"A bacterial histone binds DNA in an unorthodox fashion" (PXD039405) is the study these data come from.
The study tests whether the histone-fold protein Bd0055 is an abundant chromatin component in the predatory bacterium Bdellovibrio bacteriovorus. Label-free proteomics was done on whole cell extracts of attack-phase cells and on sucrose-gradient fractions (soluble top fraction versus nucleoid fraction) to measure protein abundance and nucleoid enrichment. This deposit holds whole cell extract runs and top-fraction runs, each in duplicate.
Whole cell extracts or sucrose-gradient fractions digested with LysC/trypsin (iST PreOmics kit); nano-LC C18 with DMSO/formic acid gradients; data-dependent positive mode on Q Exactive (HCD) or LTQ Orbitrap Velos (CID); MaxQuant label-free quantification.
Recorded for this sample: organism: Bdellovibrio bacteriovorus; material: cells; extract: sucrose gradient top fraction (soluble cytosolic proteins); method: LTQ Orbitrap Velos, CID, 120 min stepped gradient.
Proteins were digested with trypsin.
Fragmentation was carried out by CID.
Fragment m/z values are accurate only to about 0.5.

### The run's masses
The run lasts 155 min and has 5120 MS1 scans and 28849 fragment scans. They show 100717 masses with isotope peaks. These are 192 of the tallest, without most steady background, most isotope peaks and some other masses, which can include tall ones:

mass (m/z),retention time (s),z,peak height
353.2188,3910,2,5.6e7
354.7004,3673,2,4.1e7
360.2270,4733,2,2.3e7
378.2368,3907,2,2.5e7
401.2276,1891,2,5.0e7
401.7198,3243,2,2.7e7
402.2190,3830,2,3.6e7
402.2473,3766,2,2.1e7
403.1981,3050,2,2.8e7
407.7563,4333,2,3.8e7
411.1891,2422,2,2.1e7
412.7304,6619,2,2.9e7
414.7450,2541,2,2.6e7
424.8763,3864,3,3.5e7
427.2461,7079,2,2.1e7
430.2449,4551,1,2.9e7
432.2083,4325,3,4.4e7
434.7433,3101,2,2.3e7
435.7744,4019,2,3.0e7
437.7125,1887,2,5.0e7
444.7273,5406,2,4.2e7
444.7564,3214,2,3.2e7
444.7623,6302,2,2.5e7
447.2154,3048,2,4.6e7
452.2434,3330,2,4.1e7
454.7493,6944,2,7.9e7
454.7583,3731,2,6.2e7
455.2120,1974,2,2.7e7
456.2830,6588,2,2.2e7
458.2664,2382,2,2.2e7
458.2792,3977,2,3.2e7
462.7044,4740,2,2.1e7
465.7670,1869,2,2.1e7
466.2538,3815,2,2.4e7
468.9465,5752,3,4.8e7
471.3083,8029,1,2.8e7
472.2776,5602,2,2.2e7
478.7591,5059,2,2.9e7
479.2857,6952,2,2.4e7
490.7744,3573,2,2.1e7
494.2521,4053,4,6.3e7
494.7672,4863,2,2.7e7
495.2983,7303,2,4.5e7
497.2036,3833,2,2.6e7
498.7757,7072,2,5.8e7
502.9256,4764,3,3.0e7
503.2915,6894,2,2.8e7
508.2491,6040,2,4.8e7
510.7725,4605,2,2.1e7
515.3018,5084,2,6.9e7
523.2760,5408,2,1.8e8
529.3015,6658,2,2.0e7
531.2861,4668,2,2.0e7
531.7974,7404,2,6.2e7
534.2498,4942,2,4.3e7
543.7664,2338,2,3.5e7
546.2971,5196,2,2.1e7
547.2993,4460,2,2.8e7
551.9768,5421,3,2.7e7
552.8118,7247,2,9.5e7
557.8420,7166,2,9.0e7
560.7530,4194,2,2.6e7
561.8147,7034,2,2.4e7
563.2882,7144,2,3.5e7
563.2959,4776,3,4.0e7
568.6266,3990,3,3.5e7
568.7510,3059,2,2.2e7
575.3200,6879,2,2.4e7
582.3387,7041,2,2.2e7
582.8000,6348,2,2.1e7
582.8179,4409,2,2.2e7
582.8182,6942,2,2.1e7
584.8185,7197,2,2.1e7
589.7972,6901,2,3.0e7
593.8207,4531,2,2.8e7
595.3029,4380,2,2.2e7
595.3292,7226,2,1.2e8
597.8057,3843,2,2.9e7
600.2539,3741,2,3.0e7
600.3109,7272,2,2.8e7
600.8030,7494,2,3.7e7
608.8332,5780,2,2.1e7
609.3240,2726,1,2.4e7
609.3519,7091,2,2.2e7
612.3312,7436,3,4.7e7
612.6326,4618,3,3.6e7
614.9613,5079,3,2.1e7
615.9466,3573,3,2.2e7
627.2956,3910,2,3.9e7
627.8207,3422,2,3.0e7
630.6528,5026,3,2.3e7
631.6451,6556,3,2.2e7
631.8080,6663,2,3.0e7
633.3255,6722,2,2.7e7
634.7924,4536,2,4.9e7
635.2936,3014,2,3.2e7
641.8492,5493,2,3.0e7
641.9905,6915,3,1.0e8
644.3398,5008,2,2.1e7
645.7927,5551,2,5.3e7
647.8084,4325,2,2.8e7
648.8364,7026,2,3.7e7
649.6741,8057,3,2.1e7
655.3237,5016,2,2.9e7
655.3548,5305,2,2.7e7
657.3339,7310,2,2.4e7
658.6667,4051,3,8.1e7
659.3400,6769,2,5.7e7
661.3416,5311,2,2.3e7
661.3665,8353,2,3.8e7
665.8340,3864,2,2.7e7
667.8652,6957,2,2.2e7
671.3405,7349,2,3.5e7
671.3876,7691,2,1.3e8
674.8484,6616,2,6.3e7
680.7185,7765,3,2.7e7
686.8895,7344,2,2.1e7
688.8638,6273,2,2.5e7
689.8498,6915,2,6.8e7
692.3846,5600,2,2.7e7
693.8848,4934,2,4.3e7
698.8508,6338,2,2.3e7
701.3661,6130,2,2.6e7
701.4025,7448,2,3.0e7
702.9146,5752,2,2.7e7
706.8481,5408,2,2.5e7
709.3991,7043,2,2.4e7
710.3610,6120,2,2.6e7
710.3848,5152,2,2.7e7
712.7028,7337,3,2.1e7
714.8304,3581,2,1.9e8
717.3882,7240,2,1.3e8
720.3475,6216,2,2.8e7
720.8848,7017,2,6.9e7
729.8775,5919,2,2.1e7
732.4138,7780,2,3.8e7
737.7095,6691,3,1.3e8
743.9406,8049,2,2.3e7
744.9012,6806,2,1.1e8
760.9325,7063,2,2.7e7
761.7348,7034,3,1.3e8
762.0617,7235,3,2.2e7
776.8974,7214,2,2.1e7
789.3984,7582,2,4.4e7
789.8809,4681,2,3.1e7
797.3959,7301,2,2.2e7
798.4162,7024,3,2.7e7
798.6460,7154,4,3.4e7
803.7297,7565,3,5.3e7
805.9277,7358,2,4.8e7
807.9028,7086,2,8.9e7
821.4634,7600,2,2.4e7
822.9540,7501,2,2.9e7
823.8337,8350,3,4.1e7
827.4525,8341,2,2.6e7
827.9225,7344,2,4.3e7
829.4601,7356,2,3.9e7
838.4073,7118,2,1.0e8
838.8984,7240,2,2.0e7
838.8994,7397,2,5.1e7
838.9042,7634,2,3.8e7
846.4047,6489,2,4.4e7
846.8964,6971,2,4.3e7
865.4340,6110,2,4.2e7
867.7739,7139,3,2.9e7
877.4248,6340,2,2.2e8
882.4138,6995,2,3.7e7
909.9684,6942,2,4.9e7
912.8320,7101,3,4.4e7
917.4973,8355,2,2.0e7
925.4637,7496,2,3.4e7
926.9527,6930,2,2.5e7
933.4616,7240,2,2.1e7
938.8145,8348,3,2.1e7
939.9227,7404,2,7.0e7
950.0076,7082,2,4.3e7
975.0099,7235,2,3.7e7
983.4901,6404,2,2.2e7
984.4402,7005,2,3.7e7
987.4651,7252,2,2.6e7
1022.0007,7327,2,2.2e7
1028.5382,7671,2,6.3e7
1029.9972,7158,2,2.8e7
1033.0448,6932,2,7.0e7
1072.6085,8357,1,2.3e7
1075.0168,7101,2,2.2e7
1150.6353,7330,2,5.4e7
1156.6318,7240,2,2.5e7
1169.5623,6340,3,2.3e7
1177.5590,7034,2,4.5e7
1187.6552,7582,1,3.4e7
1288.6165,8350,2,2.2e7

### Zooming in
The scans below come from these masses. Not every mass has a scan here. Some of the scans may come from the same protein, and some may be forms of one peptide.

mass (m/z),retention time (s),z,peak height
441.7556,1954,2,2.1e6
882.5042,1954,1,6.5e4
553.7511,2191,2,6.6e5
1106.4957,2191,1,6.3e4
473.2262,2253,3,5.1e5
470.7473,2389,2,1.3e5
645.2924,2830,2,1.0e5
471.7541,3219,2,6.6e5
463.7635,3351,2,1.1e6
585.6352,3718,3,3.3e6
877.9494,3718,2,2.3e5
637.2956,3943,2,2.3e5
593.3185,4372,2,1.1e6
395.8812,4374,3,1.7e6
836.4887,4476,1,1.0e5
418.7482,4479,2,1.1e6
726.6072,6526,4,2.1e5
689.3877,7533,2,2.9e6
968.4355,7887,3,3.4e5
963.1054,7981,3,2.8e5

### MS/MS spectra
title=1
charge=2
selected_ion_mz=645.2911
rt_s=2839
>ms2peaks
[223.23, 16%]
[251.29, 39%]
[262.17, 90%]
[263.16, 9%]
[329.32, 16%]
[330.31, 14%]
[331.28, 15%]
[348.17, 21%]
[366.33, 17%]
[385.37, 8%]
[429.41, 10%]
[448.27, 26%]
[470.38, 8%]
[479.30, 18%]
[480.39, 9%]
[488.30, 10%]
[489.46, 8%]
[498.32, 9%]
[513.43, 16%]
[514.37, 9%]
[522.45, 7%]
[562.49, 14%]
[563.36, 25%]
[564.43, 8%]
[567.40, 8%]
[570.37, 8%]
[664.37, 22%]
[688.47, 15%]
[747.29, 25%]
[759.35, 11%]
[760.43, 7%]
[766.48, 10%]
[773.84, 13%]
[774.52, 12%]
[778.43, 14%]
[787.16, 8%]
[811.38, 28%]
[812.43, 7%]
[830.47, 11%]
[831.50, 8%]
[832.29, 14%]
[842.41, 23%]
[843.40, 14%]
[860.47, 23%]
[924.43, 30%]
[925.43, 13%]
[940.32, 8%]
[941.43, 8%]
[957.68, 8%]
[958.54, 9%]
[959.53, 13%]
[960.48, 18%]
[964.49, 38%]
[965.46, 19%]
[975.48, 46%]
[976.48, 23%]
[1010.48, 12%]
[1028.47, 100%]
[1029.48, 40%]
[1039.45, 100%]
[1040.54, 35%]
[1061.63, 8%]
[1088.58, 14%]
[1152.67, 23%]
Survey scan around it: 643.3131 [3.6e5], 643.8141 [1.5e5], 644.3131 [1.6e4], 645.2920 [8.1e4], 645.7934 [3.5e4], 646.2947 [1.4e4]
Ranking:
#1 HLDLM(ox)TDADSR (0.99)
Annotated peaks:
mz,ion
223.23,a2
251.29,b2
262.17,y2
348.17,b3-H2O
366.33,b3
448.27,y4
479.30,b4
563.36,y5
564.43,y5 isotope
664.37,y6
811.38,y7
812.43,y7 isotope
842.41,b7
843.40,b7 isotope
924.43,y8
925.43,y8 isotope
1010.48,b9-H2O
1028.47,b9
1029.48,b9 isotope
1039.45,y9
1040.54,y9 isotope
1152.67,y10

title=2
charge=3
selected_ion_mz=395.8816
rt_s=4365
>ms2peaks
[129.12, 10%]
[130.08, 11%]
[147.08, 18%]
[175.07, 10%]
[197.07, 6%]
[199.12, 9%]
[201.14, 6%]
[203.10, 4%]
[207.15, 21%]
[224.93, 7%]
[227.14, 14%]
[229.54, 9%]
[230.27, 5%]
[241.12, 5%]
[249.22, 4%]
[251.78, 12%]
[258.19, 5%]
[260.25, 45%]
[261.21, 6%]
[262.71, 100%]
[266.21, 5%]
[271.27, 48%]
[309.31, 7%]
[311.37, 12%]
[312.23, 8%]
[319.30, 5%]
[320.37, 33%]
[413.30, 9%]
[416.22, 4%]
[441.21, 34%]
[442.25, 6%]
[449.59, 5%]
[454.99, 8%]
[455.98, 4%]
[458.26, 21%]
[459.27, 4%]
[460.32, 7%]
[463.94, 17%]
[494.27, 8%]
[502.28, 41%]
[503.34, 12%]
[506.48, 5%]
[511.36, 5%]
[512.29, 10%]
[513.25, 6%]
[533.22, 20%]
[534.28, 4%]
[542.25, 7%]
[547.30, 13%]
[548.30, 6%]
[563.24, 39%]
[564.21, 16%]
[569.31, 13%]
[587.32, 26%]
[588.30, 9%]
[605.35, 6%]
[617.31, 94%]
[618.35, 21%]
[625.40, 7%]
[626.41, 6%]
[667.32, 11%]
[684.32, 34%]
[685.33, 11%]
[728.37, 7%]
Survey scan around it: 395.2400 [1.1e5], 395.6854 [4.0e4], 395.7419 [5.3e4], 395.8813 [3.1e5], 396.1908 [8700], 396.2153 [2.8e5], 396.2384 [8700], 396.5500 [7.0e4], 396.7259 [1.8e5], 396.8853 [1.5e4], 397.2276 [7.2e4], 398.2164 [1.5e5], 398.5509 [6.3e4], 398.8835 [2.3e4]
Ranking:
#1 FHGVQDIEIK (0.95)
Annotated peaks:
mz,ion
129.12,y1-H2O
130.08,y1-NH3
147.08,y1
251.78,y4++
260.25,y2
309.31,y5++
441.21,b4
463.94,b8++
502.28,y4
503.34,y4 isotope
569.31,b5
617.31,y5
618.35,y5 isotope
684.32,b6
685.33,b6 isotope
728.37,y6-NH3

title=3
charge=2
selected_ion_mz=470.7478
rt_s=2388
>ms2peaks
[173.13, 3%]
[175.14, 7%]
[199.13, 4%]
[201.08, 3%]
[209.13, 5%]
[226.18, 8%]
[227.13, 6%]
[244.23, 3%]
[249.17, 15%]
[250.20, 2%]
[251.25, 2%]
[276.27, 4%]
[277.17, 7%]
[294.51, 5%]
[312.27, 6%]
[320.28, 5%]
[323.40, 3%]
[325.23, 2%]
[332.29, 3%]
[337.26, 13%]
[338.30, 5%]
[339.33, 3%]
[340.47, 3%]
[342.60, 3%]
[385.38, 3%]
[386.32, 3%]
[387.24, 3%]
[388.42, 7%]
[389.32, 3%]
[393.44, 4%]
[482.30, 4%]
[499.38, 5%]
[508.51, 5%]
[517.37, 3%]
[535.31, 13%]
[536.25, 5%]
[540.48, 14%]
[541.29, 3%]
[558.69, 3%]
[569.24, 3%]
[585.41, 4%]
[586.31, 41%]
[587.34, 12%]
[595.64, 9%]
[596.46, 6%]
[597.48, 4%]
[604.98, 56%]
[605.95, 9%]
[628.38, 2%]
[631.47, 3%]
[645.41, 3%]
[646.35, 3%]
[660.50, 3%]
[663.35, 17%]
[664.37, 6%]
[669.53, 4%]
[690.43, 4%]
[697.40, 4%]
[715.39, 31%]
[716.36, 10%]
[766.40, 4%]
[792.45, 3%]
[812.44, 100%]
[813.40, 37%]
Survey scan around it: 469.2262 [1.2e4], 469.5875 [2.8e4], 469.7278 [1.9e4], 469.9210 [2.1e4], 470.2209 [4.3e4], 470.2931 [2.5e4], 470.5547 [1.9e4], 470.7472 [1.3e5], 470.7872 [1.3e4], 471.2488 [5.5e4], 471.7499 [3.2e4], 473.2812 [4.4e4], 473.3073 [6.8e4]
Ranking:
#1 KPEFTYR (0.90)
Annotated peaks:
mz,ion
175.14,y1
209.13,b2-NH3
226.18,b2
337.26,b3-H2O
585.41,b5-H2O
586.31,y4
587.34,y4 isotope
697.40,y5-H2O
715.39,y5
716.36,y5 isotope
766.40,b6
812.44,y6
813.40,y6 isotope

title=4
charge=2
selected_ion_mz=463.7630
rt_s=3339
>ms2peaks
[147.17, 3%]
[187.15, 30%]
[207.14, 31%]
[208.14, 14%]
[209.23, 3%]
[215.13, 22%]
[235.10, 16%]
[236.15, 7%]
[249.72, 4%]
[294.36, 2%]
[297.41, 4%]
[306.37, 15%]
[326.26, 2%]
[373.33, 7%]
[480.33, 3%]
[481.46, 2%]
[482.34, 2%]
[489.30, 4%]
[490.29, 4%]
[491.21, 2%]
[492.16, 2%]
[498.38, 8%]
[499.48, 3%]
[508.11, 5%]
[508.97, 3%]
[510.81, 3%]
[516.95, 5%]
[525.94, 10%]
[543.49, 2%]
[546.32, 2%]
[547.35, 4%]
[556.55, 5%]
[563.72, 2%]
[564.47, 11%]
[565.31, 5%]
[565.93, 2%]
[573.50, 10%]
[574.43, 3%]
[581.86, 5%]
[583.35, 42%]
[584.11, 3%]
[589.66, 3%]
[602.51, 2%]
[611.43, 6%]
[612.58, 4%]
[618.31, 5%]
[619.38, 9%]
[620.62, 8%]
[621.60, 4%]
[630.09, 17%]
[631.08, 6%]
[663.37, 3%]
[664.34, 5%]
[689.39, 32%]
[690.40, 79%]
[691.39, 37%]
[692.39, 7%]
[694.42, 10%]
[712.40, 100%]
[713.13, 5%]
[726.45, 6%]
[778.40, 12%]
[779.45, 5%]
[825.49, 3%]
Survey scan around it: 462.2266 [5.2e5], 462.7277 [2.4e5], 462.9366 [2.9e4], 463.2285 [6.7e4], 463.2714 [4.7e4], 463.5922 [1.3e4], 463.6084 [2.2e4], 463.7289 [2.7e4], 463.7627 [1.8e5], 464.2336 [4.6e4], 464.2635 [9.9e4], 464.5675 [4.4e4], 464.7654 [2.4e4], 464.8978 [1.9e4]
Ranking:
#1 TIEPLPEK (0.95)
Annotated peaks:
mz,ion
147.17,y1
187.15,a2
215.13,b2
326.26,b3-H2O
373.33,y3
583.35,y5
694.42,y6-H2O
712.40,y6
825.49,y7

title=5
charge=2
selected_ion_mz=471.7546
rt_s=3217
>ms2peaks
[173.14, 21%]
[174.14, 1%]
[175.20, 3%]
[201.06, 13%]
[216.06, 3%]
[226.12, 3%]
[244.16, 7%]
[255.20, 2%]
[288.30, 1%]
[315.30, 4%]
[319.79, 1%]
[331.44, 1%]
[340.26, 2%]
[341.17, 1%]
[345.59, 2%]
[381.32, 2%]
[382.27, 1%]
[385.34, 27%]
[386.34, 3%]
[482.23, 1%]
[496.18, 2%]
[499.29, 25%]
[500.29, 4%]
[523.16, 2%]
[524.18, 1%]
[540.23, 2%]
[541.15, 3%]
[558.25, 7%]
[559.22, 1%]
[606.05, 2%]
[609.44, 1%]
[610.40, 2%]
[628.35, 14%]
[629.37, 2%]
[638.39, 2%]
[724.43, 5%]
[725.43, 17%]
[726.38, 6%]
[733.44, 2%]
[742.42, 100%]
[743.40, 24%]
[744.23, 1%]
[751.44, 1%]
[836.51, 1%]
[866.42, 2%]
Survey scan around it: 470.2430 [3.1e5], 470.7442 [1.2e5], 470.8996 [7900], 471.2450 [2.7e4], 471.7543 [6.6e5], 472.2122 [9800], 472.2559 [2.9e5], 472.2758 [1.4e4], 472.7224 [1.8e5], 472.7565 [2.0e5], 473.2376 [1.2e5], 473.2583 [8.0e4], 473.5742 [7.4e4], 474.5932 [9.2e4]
Ranking:
#1 SINENPLR (0.99)
Annotated peaks:
mz,ion
173.14,a2
175.20,y1
201.06,b2
315.30,b3
385.34,y3
386.34,y3 isotope
499.29,y4
500.29,y4 isotope
541.15,b5-NH3
558.25,b5
559.22,b5 isotope
610.40,y5-H2O
628.35,y5
629.37,y5 isotope
724.43,y6-H2O
725.43,y6-NH3
726.38,y6-NH3 isotope
742.42,y6
743.40,y6 isotope

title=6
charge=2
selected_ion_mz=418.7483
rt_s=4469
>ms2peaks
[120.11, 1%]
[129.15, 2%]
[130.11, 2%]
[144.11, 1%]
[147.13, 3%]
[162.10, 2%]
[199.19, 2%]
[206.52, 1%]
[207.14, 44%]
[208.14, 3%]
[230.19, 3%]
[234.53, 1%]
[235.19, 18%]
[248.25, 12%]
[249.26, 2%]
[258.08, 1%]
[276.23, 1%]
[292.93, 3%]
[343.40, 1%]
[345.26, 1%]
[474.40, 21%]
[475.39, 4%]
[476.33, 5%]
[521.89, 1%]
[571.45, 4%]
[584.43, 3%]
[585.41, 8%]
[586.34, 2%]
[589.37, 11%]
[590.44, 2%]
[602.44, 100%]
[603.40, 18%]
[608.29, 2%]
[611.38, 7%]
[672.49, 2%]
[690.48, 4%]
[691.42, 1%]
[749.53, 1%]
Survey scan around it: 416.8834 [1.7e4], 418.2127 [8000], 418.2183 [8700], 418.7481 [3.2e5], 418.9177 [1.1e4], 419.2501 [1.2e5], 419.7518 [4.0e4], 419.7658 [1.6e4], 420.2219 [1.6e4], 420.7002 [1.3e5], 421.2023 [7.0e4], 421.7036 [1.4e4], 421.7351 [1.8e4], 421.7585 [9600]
Ranking:
#1 SFQILTK (0.99)
Annotated peaks:
mz,ion
129.15,y1-H2O
147.13,y1
207.14,a2
230.19,y2-H2O
235.19,b2
248.25,y2
292.93,y5-H2O++
474.40,y4
475.39,y4 isotope
476.33,b4
571.45,b5-H2O
584.43,y5-H2O
585.41,y5-NH3
586.34,y5-NH3 isotope
589.37,b5
590.44,b5 isotope
602.44,y5
603.40,y5 isotope
690.48,b6
691.42,b6 isotope

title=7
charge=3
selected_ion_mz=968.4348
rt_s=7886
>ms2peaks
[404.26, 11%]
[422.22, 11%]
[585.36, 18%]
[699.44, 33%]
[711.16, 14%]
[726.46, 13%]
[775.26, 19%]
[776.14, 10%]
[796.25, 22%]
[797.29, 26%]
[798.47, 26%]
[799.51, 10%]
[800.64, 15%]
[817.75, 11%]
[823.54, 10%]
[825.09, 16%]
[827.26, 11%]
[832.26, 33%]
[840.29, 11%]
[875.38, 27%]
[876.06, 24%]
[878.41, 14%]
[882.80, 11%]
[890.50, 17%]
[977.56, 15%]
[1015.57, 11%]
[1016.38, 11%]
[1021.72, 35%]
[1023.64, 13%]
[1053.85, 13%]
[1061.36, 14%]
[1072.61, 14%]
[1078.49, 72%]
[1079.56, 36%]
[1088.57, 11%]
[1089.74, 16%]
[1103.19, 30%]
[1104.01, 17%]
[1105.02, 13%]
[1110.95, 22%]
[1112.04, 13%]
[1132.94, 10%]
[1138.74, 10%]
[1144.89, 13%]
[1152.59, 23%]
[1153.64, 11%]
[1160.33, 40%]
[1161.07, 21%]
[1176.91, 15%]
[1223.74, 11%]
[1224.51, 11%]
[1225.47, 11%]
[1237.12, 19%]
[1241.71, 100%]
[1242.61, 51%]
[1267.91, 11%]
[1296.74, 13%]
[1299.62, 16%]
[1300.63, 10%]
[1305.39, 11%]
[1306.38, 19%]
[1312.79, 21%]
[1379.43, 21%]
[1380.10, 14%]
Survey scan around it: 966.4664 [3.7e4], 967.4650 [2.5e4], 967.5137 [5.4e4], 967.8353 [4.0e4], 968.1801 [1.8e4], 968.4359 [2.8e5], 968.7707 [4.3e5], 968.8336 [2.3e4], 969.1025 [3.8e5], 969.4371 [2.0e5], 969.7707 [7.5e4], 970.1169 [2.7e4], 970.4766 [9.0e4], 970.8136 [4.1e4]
Ranking:
#1 THNPEFALLEFYEAYTDYNYQM(ox)K (0.99)
Annotated peaks:
mz,ion
404.26,y3-H2O
422.22,y3
585.36,y4
699.44,y5
726.46,b6
797.29,b7
832.26,b14++
977.56,y7
1021.72,b17++
1023.64,b9
1078.49,y8
1079.56,y8 isotope
1089.74,y17++
1103.19,b18++
1152.59,b10
1153.64,b10 isotope
1160.33,b19++
1224.51,y9-NH3
1241.71,y9 or b20++
1299.62,b11
1300.63,b11 isotope
1312.79,y10
1379.43,b22++

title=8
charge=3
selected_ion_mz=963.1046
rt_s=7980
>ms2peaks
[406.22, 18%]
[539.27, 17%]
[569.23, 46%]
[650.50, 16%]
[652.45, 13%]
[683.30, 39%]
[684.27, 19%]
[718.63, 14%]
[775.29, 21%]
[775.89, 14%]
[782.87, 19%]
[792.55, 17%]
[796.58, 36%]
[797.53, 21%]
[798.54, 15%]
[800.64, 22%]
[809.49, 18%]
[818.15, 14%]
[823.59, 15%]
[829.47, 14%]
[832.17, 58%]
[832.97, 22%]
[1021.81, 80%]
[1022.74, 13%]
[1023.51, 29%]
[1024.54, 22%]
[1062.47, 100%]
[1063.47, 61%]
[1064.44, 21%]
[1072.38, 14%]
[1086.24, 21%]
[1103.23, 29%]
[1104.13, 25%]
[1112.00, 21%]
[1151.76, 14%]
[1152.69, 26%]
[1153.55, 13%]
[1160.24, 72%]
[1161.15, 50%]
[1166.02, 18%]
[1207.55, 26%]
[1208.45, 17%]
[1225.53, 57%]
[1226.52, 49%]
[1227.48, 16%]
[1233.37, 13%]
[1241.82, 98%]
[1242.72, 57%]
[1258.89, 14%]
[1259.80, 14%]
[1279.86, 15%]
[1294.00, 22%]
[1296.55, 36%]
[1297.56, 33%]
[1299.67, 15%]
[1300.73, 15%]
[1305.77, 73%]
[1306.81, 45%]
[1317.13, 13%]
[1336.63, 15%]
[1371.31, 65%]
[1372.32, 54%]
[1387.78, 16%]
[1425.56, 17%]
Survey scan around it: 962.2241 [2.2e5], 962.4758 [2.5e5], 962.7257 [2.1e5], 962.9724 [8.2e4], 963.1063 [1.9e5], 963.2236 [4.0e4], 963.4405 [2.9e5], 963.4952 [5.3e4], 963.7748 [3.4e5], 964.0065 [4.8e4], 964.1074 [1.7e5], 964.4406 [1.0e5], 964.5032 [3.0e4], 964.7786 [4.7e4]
Against scan 7, this peptide measures about 15.99 Da lighter. Recurring here: scan 7's b9, b10, b11, b14++, b17++, b18++ and b19++. Moved by the same mass, divided by the ion's charge: scan 7's b22++ to 1371.31, y3 to 406.22, y4 to 569.23, y5 to 683.30, y8 to 1062.47.
Ranking:
#1 THNPEFALLEFYEAYTDYNYQMK (0.99)
Annotated peaks:
mz,ion
406.22,y3
569.23,y4
650.50,b11++
683.30,y5
684.27,y5 isotope
796.58,b13++
832.17,b14++
1021.81,b17++
1023.51,b9
1024.54,b9 isotope
1062.47,y8
1063.47,y8 isotope
1103.23,b18++
1152.69,b10
1153.55,b10 isotope
1160.24,b19++
1225.53,y9
1226.52,y9 isotope
1241.82,b20++
1296.55,y10
1297.56,y10 isotope
1299.67,b11
1305.77,b21++
1371.31,b22++
1425.56,y11

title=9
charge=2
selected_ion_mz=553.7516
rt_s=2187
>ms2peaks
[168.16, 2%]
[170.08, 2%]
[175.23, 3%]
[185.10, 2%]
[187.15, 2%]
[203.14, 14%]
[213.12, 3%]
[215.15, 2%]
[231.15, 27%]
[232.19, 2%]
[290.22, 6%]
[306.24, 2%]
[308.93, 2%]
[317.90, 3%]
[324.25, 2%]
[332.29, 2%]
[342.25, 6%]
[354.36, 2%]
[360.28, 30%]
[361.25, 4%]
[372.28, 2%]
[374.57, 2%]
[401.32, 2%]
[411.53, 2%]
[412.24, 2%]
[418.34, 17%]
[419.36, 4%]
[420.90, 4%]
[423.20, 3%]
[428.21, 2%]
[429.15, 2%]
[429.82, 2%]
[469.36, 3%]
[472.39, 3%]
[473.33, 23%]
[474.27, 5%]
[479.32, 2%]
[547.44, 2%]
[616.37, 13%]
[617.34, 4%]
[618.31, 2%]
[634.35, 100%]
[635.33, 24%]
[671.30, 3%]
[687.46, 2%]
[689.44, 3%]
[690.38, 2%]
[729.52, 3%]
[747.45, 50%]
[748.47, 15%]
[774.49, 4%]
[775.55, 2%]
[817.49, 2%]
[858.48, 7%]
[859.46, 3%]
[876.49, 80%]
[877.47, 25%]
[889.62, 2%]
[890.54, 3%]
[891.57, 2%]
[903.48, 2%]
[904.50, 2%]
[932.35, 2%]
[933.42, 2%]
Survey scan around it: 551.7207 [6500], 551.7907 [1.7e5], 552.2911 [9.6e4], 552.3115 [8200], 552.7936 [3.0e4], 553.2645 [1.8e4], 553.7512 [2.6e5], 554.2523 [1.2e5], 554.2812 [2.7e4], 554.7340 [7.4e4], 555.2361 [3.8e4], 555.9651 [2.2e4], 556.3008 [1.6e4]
Ranking:
#1 TEELSEQDR (0.99)
Annotated peaks:
mz,ion
175.23,y1
203.14,a2
213.12,b2-H2O
231.15,b2
290.22,y2
317.90,y5++
332.29,a3
342.25,b3-H2O
360.28,b3
361.25,b3 isotope
401.32,y3-NH3
418.34,y3
419.36,y3 isotope
473.33,b4
474.27,b4 isotope
616.37,y5-H2O
634.35,y5
635.33,y5 isotope
671.30,b6-H2O
689.44,b6
690.38,b6 isotope
729.52,y6-H2O
747.45,y6
748.47,y6 isotope
817.49,b7
858.48,y7-H2O
876.49,y7
877.47,y7 isotope

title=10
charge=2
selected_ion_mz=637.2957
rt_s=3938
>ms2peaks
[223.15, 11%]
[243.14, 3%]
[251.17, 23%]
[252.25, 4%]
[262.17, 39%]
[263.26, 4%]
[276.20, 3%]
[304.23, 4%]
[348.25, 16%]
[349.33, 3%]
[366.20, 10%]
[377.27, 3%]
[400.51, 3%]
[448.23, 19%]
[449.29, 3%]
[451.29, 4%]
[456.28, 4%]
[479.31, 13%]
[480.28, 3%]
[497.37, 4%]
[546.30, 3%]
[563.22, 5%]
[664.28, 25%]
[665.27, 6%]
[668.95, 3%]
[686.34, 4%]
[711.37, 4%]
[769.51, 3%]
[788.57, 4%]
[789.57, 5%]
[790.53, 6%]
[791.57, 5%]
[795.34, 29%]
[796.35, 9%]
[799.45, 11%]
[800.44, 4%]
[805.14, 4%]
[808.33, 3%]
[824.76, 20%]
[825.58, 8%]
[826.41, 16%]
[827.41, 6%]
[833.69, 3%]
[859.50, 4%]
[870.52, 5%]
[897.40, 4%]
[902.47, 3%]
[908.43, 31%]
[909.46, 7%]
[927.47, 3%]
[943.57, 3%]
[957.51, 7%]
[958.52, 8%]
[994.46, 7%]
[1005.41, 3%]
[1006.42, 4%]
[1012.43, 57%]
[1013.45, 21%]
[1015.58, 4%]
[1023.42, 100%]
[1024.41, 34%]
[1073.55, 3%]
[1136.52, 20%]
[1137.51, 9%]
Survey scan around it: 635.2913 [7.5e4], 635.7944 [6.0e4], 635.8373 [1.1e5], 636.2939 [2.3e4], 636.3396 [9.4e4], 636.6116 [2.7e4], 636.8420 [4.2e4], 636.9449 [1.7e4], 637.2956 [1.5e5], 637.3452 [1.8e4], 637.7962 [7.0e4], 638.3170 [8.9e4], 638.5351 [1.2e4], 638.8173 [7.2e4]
Compared with scan 1, the neutral mass is about 15.99 Da lighter. Shared peaks include that scan's b2, b3, b4, y2, y4, y5 and y6. Shifted by that mass: that scan's b7 to 826.41, b9 to 1012.43, y7 to 795.34, y8 to 908.43, y9 to 1023.42.
Ranking:
#1 HLDLMTDADSR (0.99)
Annotated peaks:
mz,ion
223.15,a2
251.17,b2
262.17,y2
348.25,b3-H2O
366.20,b3
377.27,y3
448.23,y4
449.29,y4 isotope
451.29,a4
479.31,b4
480.28,b4 isotope
546.30,y5-NH3
563.22,y5
664.28,y6
665.27,y6 isotope
711.37,b6
795.34,y7
796.35,y7 isotope
808.33,b7-H2O
826.41,b7
827.41,b7 isotope
897.40,b8
908.43,y8
909.46,y8 isotope
994.46,b9-H2O
1005.41,y9-H2O
1006.42,y9-NH3
1012.43,b9
1013.45,b9 isotope
1023.42,y9
1024.41,y9 isotope
1136.52,y10
1137.51,y10 isotope

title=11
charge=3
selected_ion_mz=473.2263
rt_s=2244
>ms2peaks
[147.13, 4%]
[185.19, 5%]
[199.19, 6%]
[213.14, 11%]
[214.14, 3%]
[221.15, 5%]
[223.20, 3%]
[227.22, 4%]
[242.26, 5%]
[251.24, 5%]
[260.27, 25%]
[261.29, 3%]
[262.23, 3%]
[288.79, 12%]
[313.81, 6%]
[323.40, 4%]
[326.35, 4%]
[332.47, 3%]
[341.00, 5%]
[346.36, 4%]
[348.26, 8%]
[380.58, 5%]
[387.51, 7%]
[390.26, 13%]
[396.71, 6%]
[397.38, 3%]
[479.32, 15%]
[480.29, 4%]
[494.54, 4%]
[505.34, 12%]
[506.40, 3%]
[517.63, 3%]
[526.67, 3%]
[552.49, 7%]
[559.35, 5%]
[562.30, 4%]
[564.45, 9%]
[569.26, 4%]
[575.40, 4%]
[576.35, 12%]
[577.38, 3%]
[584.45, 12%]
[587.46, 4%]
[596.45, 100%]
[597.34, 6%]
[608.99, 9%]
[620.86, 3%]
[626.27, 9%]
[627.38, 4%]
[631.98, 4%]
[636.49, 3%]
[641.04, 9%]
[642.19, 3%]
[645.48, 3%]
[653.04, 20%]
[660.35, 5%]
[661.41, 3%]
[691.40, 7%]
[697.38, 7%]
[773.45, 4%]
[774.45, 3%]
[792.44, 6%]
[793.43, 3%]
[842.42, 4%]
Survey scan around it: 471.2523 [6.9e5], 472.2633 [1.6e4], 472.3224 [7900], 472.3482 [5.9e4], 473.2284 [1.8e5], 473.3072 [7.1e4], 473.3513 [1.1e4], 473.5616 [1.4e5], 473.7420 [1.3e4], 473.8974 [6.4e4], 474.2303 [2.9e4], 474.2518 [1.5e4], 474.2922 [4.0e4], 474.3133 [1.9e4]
Relative to scan 1, the neutral mass is about 128.09 Da heavier. Shared peaks include that scan's b2, b4 and b7. Moved by the same mass: scan 1's y2 to 390.26 (y3 here), y4 to 576.35 (y5 here), y5 to 691.40 (y6 here), y6 to 792.44 (y7 here).
Ranking:
#1 HLDLM(ox)TDADSRK (0.90)
Annotated peaks:
mz,ion
147.13,y1
223.20,a2
251.24,b2
288.79,y5++
346.36,y6++
348.26,b3-H2O
390.26,y3
396.71,y7++
479.32,b4
480.29,b4 isotope
505.34,y4
506.40,y4 isotope
559.35,y5-NH3
576.35,y5
577.38,y5 isotope
584.45,y10++
626.27,b5
641.04,y11++
691.40,y6
792.44,y7
793.43,y7 isotope
842.42,b7

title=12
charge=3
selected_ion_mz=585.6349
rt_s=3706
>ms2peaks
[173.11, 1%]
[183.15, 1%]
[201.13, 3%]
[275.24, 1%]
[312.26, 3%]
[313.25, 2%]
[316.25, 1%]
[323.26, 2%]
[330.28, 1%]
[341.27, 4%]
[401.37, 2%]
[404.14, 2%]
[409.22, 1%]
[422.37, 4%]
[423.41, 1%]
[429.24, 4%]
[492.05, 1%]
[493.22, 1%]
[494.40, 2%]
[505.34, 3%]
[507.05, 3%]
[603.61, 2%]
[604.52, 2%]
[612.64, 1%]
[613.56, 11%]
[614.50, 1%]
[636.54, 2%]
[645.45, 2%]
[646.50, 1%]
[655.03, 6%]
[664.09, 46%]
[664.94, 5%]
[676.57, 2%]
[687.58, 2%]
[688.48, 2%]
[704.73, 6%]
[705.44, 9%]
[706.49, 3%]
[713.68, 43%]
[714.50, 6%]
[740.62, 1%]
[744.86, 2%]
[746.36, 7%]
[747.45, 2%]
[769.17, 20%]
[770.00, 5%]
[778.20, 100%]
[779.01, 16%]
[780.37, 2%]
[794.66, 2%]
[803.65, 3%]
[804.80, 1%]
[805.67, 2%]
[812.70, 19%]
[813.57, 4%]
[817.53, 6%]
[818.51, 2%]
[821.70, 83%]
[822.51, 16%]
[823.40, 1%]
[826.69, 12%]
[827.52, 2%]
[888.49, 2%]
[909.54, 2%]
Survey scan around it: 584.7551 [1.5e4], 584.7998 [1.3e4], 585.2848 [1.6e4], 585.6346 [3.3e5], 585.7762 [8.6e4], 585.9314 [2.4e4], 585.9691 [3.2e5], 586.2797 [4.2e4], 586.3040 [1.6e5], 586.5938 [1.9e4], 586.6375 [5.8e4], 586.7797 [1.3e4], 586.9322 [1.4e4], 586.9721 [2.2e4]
Ranking:
#1 ISEVTAEHAATLQAGEK (0.99)
Annotated peaks:
mz,ion
201.13,b2
312.26,b3-H2O
323.26,y6++
429.24,b4
505.34,b10++
613.56,y12++
645.45,y6
646.50,y6 isotope
664.09,y13++
676.57,b13++
713.68,y14++
746.36,y7
747.45,y7 isotope
769.17,y15-H2O++
778.20,y15++
812.70,y16-H2O++
817.53,y8
818.51,y8 isotope
821.70,y16++
888.49,y9

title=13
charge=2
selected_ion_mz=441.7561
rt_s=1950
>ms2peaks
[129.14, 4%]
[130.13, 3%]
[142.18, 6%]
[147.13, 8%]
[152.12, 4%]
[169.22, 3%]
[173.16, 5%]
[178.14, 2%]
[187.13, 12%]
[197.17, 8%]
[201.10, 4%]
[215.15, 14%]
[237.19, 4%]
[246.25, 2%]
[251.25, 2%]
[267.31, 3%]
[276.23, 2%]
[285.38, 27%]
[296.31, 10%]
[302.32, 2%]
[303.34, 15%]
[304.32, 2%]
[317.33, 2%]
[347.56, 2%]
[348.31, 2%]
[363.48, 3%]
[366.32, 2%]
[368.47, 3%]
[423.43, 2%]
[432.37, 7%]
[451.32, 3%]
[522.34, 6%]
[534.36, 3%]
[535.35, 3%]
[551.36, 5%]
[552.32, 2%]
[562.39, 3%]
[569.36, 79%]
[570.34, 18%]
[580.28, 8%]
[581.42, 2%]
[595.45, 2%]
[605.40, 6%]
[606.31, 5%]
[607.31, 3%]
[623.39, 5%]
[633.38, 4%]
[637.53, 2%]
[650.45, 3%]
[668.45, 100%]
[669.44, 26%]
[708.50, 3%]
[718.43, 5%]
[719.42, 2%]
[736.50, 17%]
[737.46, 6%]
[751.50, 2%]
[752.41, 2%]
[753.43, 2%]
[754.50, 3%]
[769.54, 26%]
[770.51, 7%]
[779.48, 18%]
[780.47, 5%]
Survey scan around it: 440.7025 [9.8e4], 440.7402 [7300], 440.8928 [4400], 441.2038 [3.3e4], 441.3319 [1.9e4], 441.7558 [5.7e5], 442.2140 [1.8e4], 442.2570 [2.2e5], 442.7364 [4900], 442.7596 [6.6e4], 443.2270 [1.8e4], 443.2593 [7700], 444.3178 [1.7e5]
Ranking:
#1 LTVHEGVK (0.99)
Annotated peaks:
mz,ion
129.14,y1-H2O
147.13,y1
187.13,a2
197.17,b2-H2O
215.15,b2
246.25,y2
285.38,y5++ or y3-H2O
296.31,b3-H2O
303.34,y3
432.37,y4
451.32,b4
551.36,y5-H2O
562.39,b5-H2O
569.36,y5
570.34,y5 isotope
580.28,b5
581.42,b5 isotope
637.53,b6
650.45,y6-H2O
668.45,y6
669.44,y6 isotope
718.43,b7-H2O
719.42,b7-H2O isotope
736.50,b7
737.46,b7 isotope
751.50,y7-H2O
769.54,y7
770.51,y7 isotope

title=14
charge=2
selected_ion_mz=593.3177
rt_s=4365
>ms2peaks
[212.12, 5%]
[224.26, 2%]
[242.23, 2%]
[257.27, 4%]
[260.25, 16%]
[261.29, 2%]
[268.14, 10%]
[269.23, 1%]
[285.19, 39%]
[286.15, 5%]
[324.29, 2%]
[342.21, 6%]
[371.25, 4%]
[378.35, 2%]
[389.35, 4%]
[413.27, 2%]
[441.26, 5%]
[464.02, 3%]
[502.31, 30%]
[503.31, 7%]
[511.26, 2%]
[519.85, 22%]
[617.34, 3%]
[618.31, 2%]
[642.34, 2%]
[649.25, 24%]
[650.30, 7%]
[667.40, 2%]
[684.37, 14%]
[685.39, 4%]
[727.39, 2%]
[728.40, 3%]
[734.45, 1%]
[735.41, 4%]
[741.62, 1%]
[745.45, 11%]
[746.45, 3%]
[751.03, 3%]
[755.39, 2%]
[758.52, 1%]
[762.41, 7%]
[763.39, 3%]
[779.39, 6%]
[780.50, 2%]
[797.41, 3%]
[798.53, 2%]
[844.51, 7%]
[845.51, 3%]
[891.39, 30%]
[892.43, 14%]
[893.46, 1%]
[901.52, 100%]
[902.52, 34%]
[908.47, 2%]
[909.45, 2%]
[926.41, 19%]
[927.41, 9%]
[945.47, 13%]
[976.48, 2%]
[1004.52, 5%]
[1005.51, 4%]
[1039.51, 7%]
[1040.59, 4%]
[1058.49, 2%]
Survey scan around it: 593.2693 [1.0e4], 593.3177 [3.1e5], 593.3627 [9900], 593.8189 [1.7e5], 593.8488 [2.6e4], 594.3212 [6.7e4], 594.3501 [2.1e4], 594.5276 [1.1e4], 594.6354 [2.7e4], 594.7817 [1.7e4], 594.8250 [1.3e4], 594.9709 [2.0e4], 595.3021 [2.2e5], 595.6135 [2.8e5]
The same neutral mass as scan 2, at another charge and at about the same time. Recurring here: that scan's b4, b6, y2, y4 and y5.
Ranking:
#1 FHGVQDIEIK (0.99)
Annotated peaks:
mz,ion
242.23,y2-H2O
257.27,a2
260.25,y2
268.14,b2-NH3
285.19,b2
342.21,b3
371.25,y3-H2O
389.35,y3
441.26,b4
502.31,y4
503.31,y4 isotope
519.85,y9++
617.34,y5
684.37,b6
685.39,b6 isotope
728.40,y6-NH3
745.45,y6
746.45,y6 isotope
779.39,b7-H2O
797.41,b7
798.53,b7 isotope
844.51,y7
845.51,y7 isotope
901.52,y8
902.52,y8 isotope
908.47,b8-H2O
926.41,b8
927.41,b8 isotope
1039.51,b9
1040.59,b9 isotope

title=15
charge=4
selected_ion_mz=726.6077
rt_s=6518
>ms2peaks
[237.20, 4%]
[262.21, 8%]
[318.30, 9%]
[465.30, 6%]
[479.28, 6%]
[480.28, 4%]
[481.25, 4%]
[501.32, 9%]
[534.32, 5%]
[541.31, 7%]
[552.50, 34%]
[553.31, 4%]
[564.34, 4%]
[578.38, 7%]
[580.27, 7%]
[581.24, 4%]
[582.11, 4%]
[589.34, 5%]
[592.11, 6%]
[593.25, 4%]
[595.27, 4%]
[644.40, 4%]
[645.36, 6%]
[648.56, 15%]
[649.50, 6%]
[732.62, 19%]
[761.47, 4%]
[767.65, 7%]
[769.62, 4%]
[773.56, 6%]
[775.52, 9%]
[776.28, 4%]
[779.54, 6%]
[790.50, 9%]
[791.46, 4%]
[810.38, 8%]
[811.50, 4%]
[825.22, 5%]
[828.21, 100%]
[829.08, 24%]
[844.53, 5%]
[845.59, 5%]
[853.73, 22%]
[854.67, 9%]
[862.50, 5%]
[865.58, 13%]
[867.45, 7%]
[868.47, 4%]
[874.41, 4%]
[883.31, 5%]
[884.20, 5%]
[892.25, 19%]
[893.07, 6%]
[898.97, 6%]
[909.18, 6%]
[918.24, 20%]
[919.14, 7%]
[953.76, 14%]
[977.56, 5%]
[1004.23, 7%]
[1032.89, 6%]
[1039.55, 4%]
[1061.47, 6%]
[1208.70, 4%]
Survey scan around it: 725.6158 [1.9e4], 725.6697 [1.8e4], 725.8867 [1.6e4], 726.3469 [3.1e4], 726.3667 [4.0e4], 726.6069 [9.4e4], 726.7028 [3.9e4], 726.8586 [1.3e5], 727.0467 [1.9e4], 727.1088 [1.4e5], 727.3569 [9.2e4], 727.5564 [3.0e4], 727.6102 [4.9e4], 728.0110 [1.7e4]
Ranking:
#1 GFM(ox)EVETPTLQPVYGGAAATPFTTHHK (0.90)
Annotated peaks:
mz,ion
481.25,b4
552.50,y16+++
580.27,b5
648.56,y13++
732.62,y21+++
775.52,y22+++
779.54,y15++
810.38,b7
811.50,b7 isotope
828.21,y16++
867.45,y7
868.47,y7 isotope
892.25,y17++
1039.55,y9

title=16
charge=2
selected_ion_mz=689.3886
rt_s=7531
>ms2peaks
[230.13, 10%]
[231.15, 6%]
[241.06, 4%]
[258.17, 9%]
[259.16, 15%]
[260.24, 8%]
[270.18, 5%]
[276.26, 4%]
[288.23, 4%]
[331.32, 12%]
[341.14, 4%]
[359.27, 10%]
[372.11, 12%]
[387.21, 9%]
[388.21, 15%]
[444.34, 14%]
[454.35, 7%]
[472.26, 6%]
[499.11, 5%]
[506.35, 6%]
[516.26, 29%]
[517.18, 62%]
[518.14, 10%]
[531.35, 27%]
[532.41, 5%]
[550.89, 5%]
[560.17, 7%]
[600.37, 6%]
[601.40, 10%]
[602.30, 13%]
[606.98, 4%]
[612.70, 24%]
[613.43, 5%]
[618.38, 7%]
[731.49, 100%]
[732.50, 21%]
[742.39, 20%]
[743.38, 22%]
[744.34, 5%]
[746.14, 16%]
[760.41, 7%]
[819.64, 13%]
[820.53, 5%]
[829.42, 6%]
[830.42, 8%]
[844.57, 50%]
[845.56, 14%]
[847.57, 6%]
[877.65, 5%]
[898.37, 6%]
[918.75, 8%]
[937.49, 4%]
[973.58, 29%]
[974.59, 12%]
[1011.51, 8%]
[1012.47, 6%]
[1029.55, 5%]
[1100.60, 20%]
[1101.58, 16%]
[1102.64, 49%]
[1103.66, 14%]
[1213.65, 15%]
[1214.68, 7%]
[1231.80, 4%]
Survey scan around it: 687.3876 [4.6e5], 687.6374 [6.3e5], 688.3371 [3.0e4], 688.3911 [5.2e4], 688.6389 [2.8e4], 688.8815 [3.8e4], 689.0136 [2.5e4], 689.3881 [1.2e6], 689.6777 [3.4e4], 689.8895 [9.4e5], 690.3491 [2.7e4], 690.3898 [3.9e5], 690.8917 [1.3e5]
Ranking:
#1 QFEELISSLALK (0.99)
Annotated peaks:
mz,ion
258.17,b2-H2O
259.16,b2-NH3
260.24,y2
276.26,b2
331.32,y3
387.21,b3-H2O
388.21,b3-NH3
444.34,y4
506.35,a4
516.26,b4-H2O
517.18,b4-NH3
518.14,b4-NH3 isotope
531.35,y5
532.41,y5 isotope
600.37,y6-H2O
601.40,y6-NH3
618.38,y6
731.49,y7
732.50,y7 isotope
742.39,b6-H2O
743.38,b6-NH3
744.34,b6-NH3 isotope
760.41,b6
829.42,b7-H2O
830.42,b7-NH3
844.57,y8
845.56,y8 isotope
847.57,b7
973.58,y9
974.59,y9 isotope
1029.55,b9-H2O
1100.60,b10-H2O
1102.64,y10
1103.66,y10 isotope
1213.65,b11-H2O

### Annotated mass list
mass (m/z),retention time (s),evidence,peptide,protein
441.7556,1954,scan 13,LTVHEGVK,lysS
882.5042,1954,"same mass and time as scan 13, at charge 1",LTVHEGVK,lysS
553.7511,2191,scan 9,TEELSEQDR,lysS
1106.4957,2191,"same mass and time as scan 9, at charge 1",TEELSEQDR,lysS
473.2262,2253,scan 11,HLDLM(ox)TDADSRK,lysS
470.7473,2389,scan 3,KPEFTYR,lysS
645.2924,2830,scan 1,HLDLM(ox)TDADSR,lysS
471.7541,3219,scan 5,SINENPLR,lysS
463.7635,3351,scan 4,TIEPLPEK,lysS
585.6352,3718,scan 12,ISEVTAEHAATLQAGEK,lysS
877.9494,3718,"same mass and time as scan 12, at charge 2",ISEVTAEHAATLQAGEK,lysS
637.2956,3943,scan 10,HLDLMTDADSR,lysS
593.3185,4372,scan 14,FHGVQDIEIK,lysS
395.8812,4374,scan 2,FHGVQDIEIK,lysS
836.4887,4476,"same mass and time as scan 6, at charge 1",SFQILTK,lysS
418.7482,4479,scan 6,SFQILTK,lysS
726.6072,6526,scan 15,GFM(ox)EVETPTLQPVYGGAAATPFTTHHK,lysS
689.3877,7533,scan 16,QFEELISSLALK,lysS
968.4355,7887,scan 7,THNPEFALLEFYEAYTDYNYQM(ox)K,lysS
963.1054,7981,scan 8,THNPEFALLEFYEAYTDYNYQMK,lysS

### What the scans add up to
- Scans 1, 2, 3, 4, 5, 6, 7, 8, 9, 10, 11, 12, 13, 14, 15 and 16: 13 peptides of Lysine--tRNA ligase (lysS, Q6MKP9). These scans cover residues 14-21, 49-72, 104-112, 144-168, 173-184, 204-230, 272-306 and 329-336 of its 504 residues.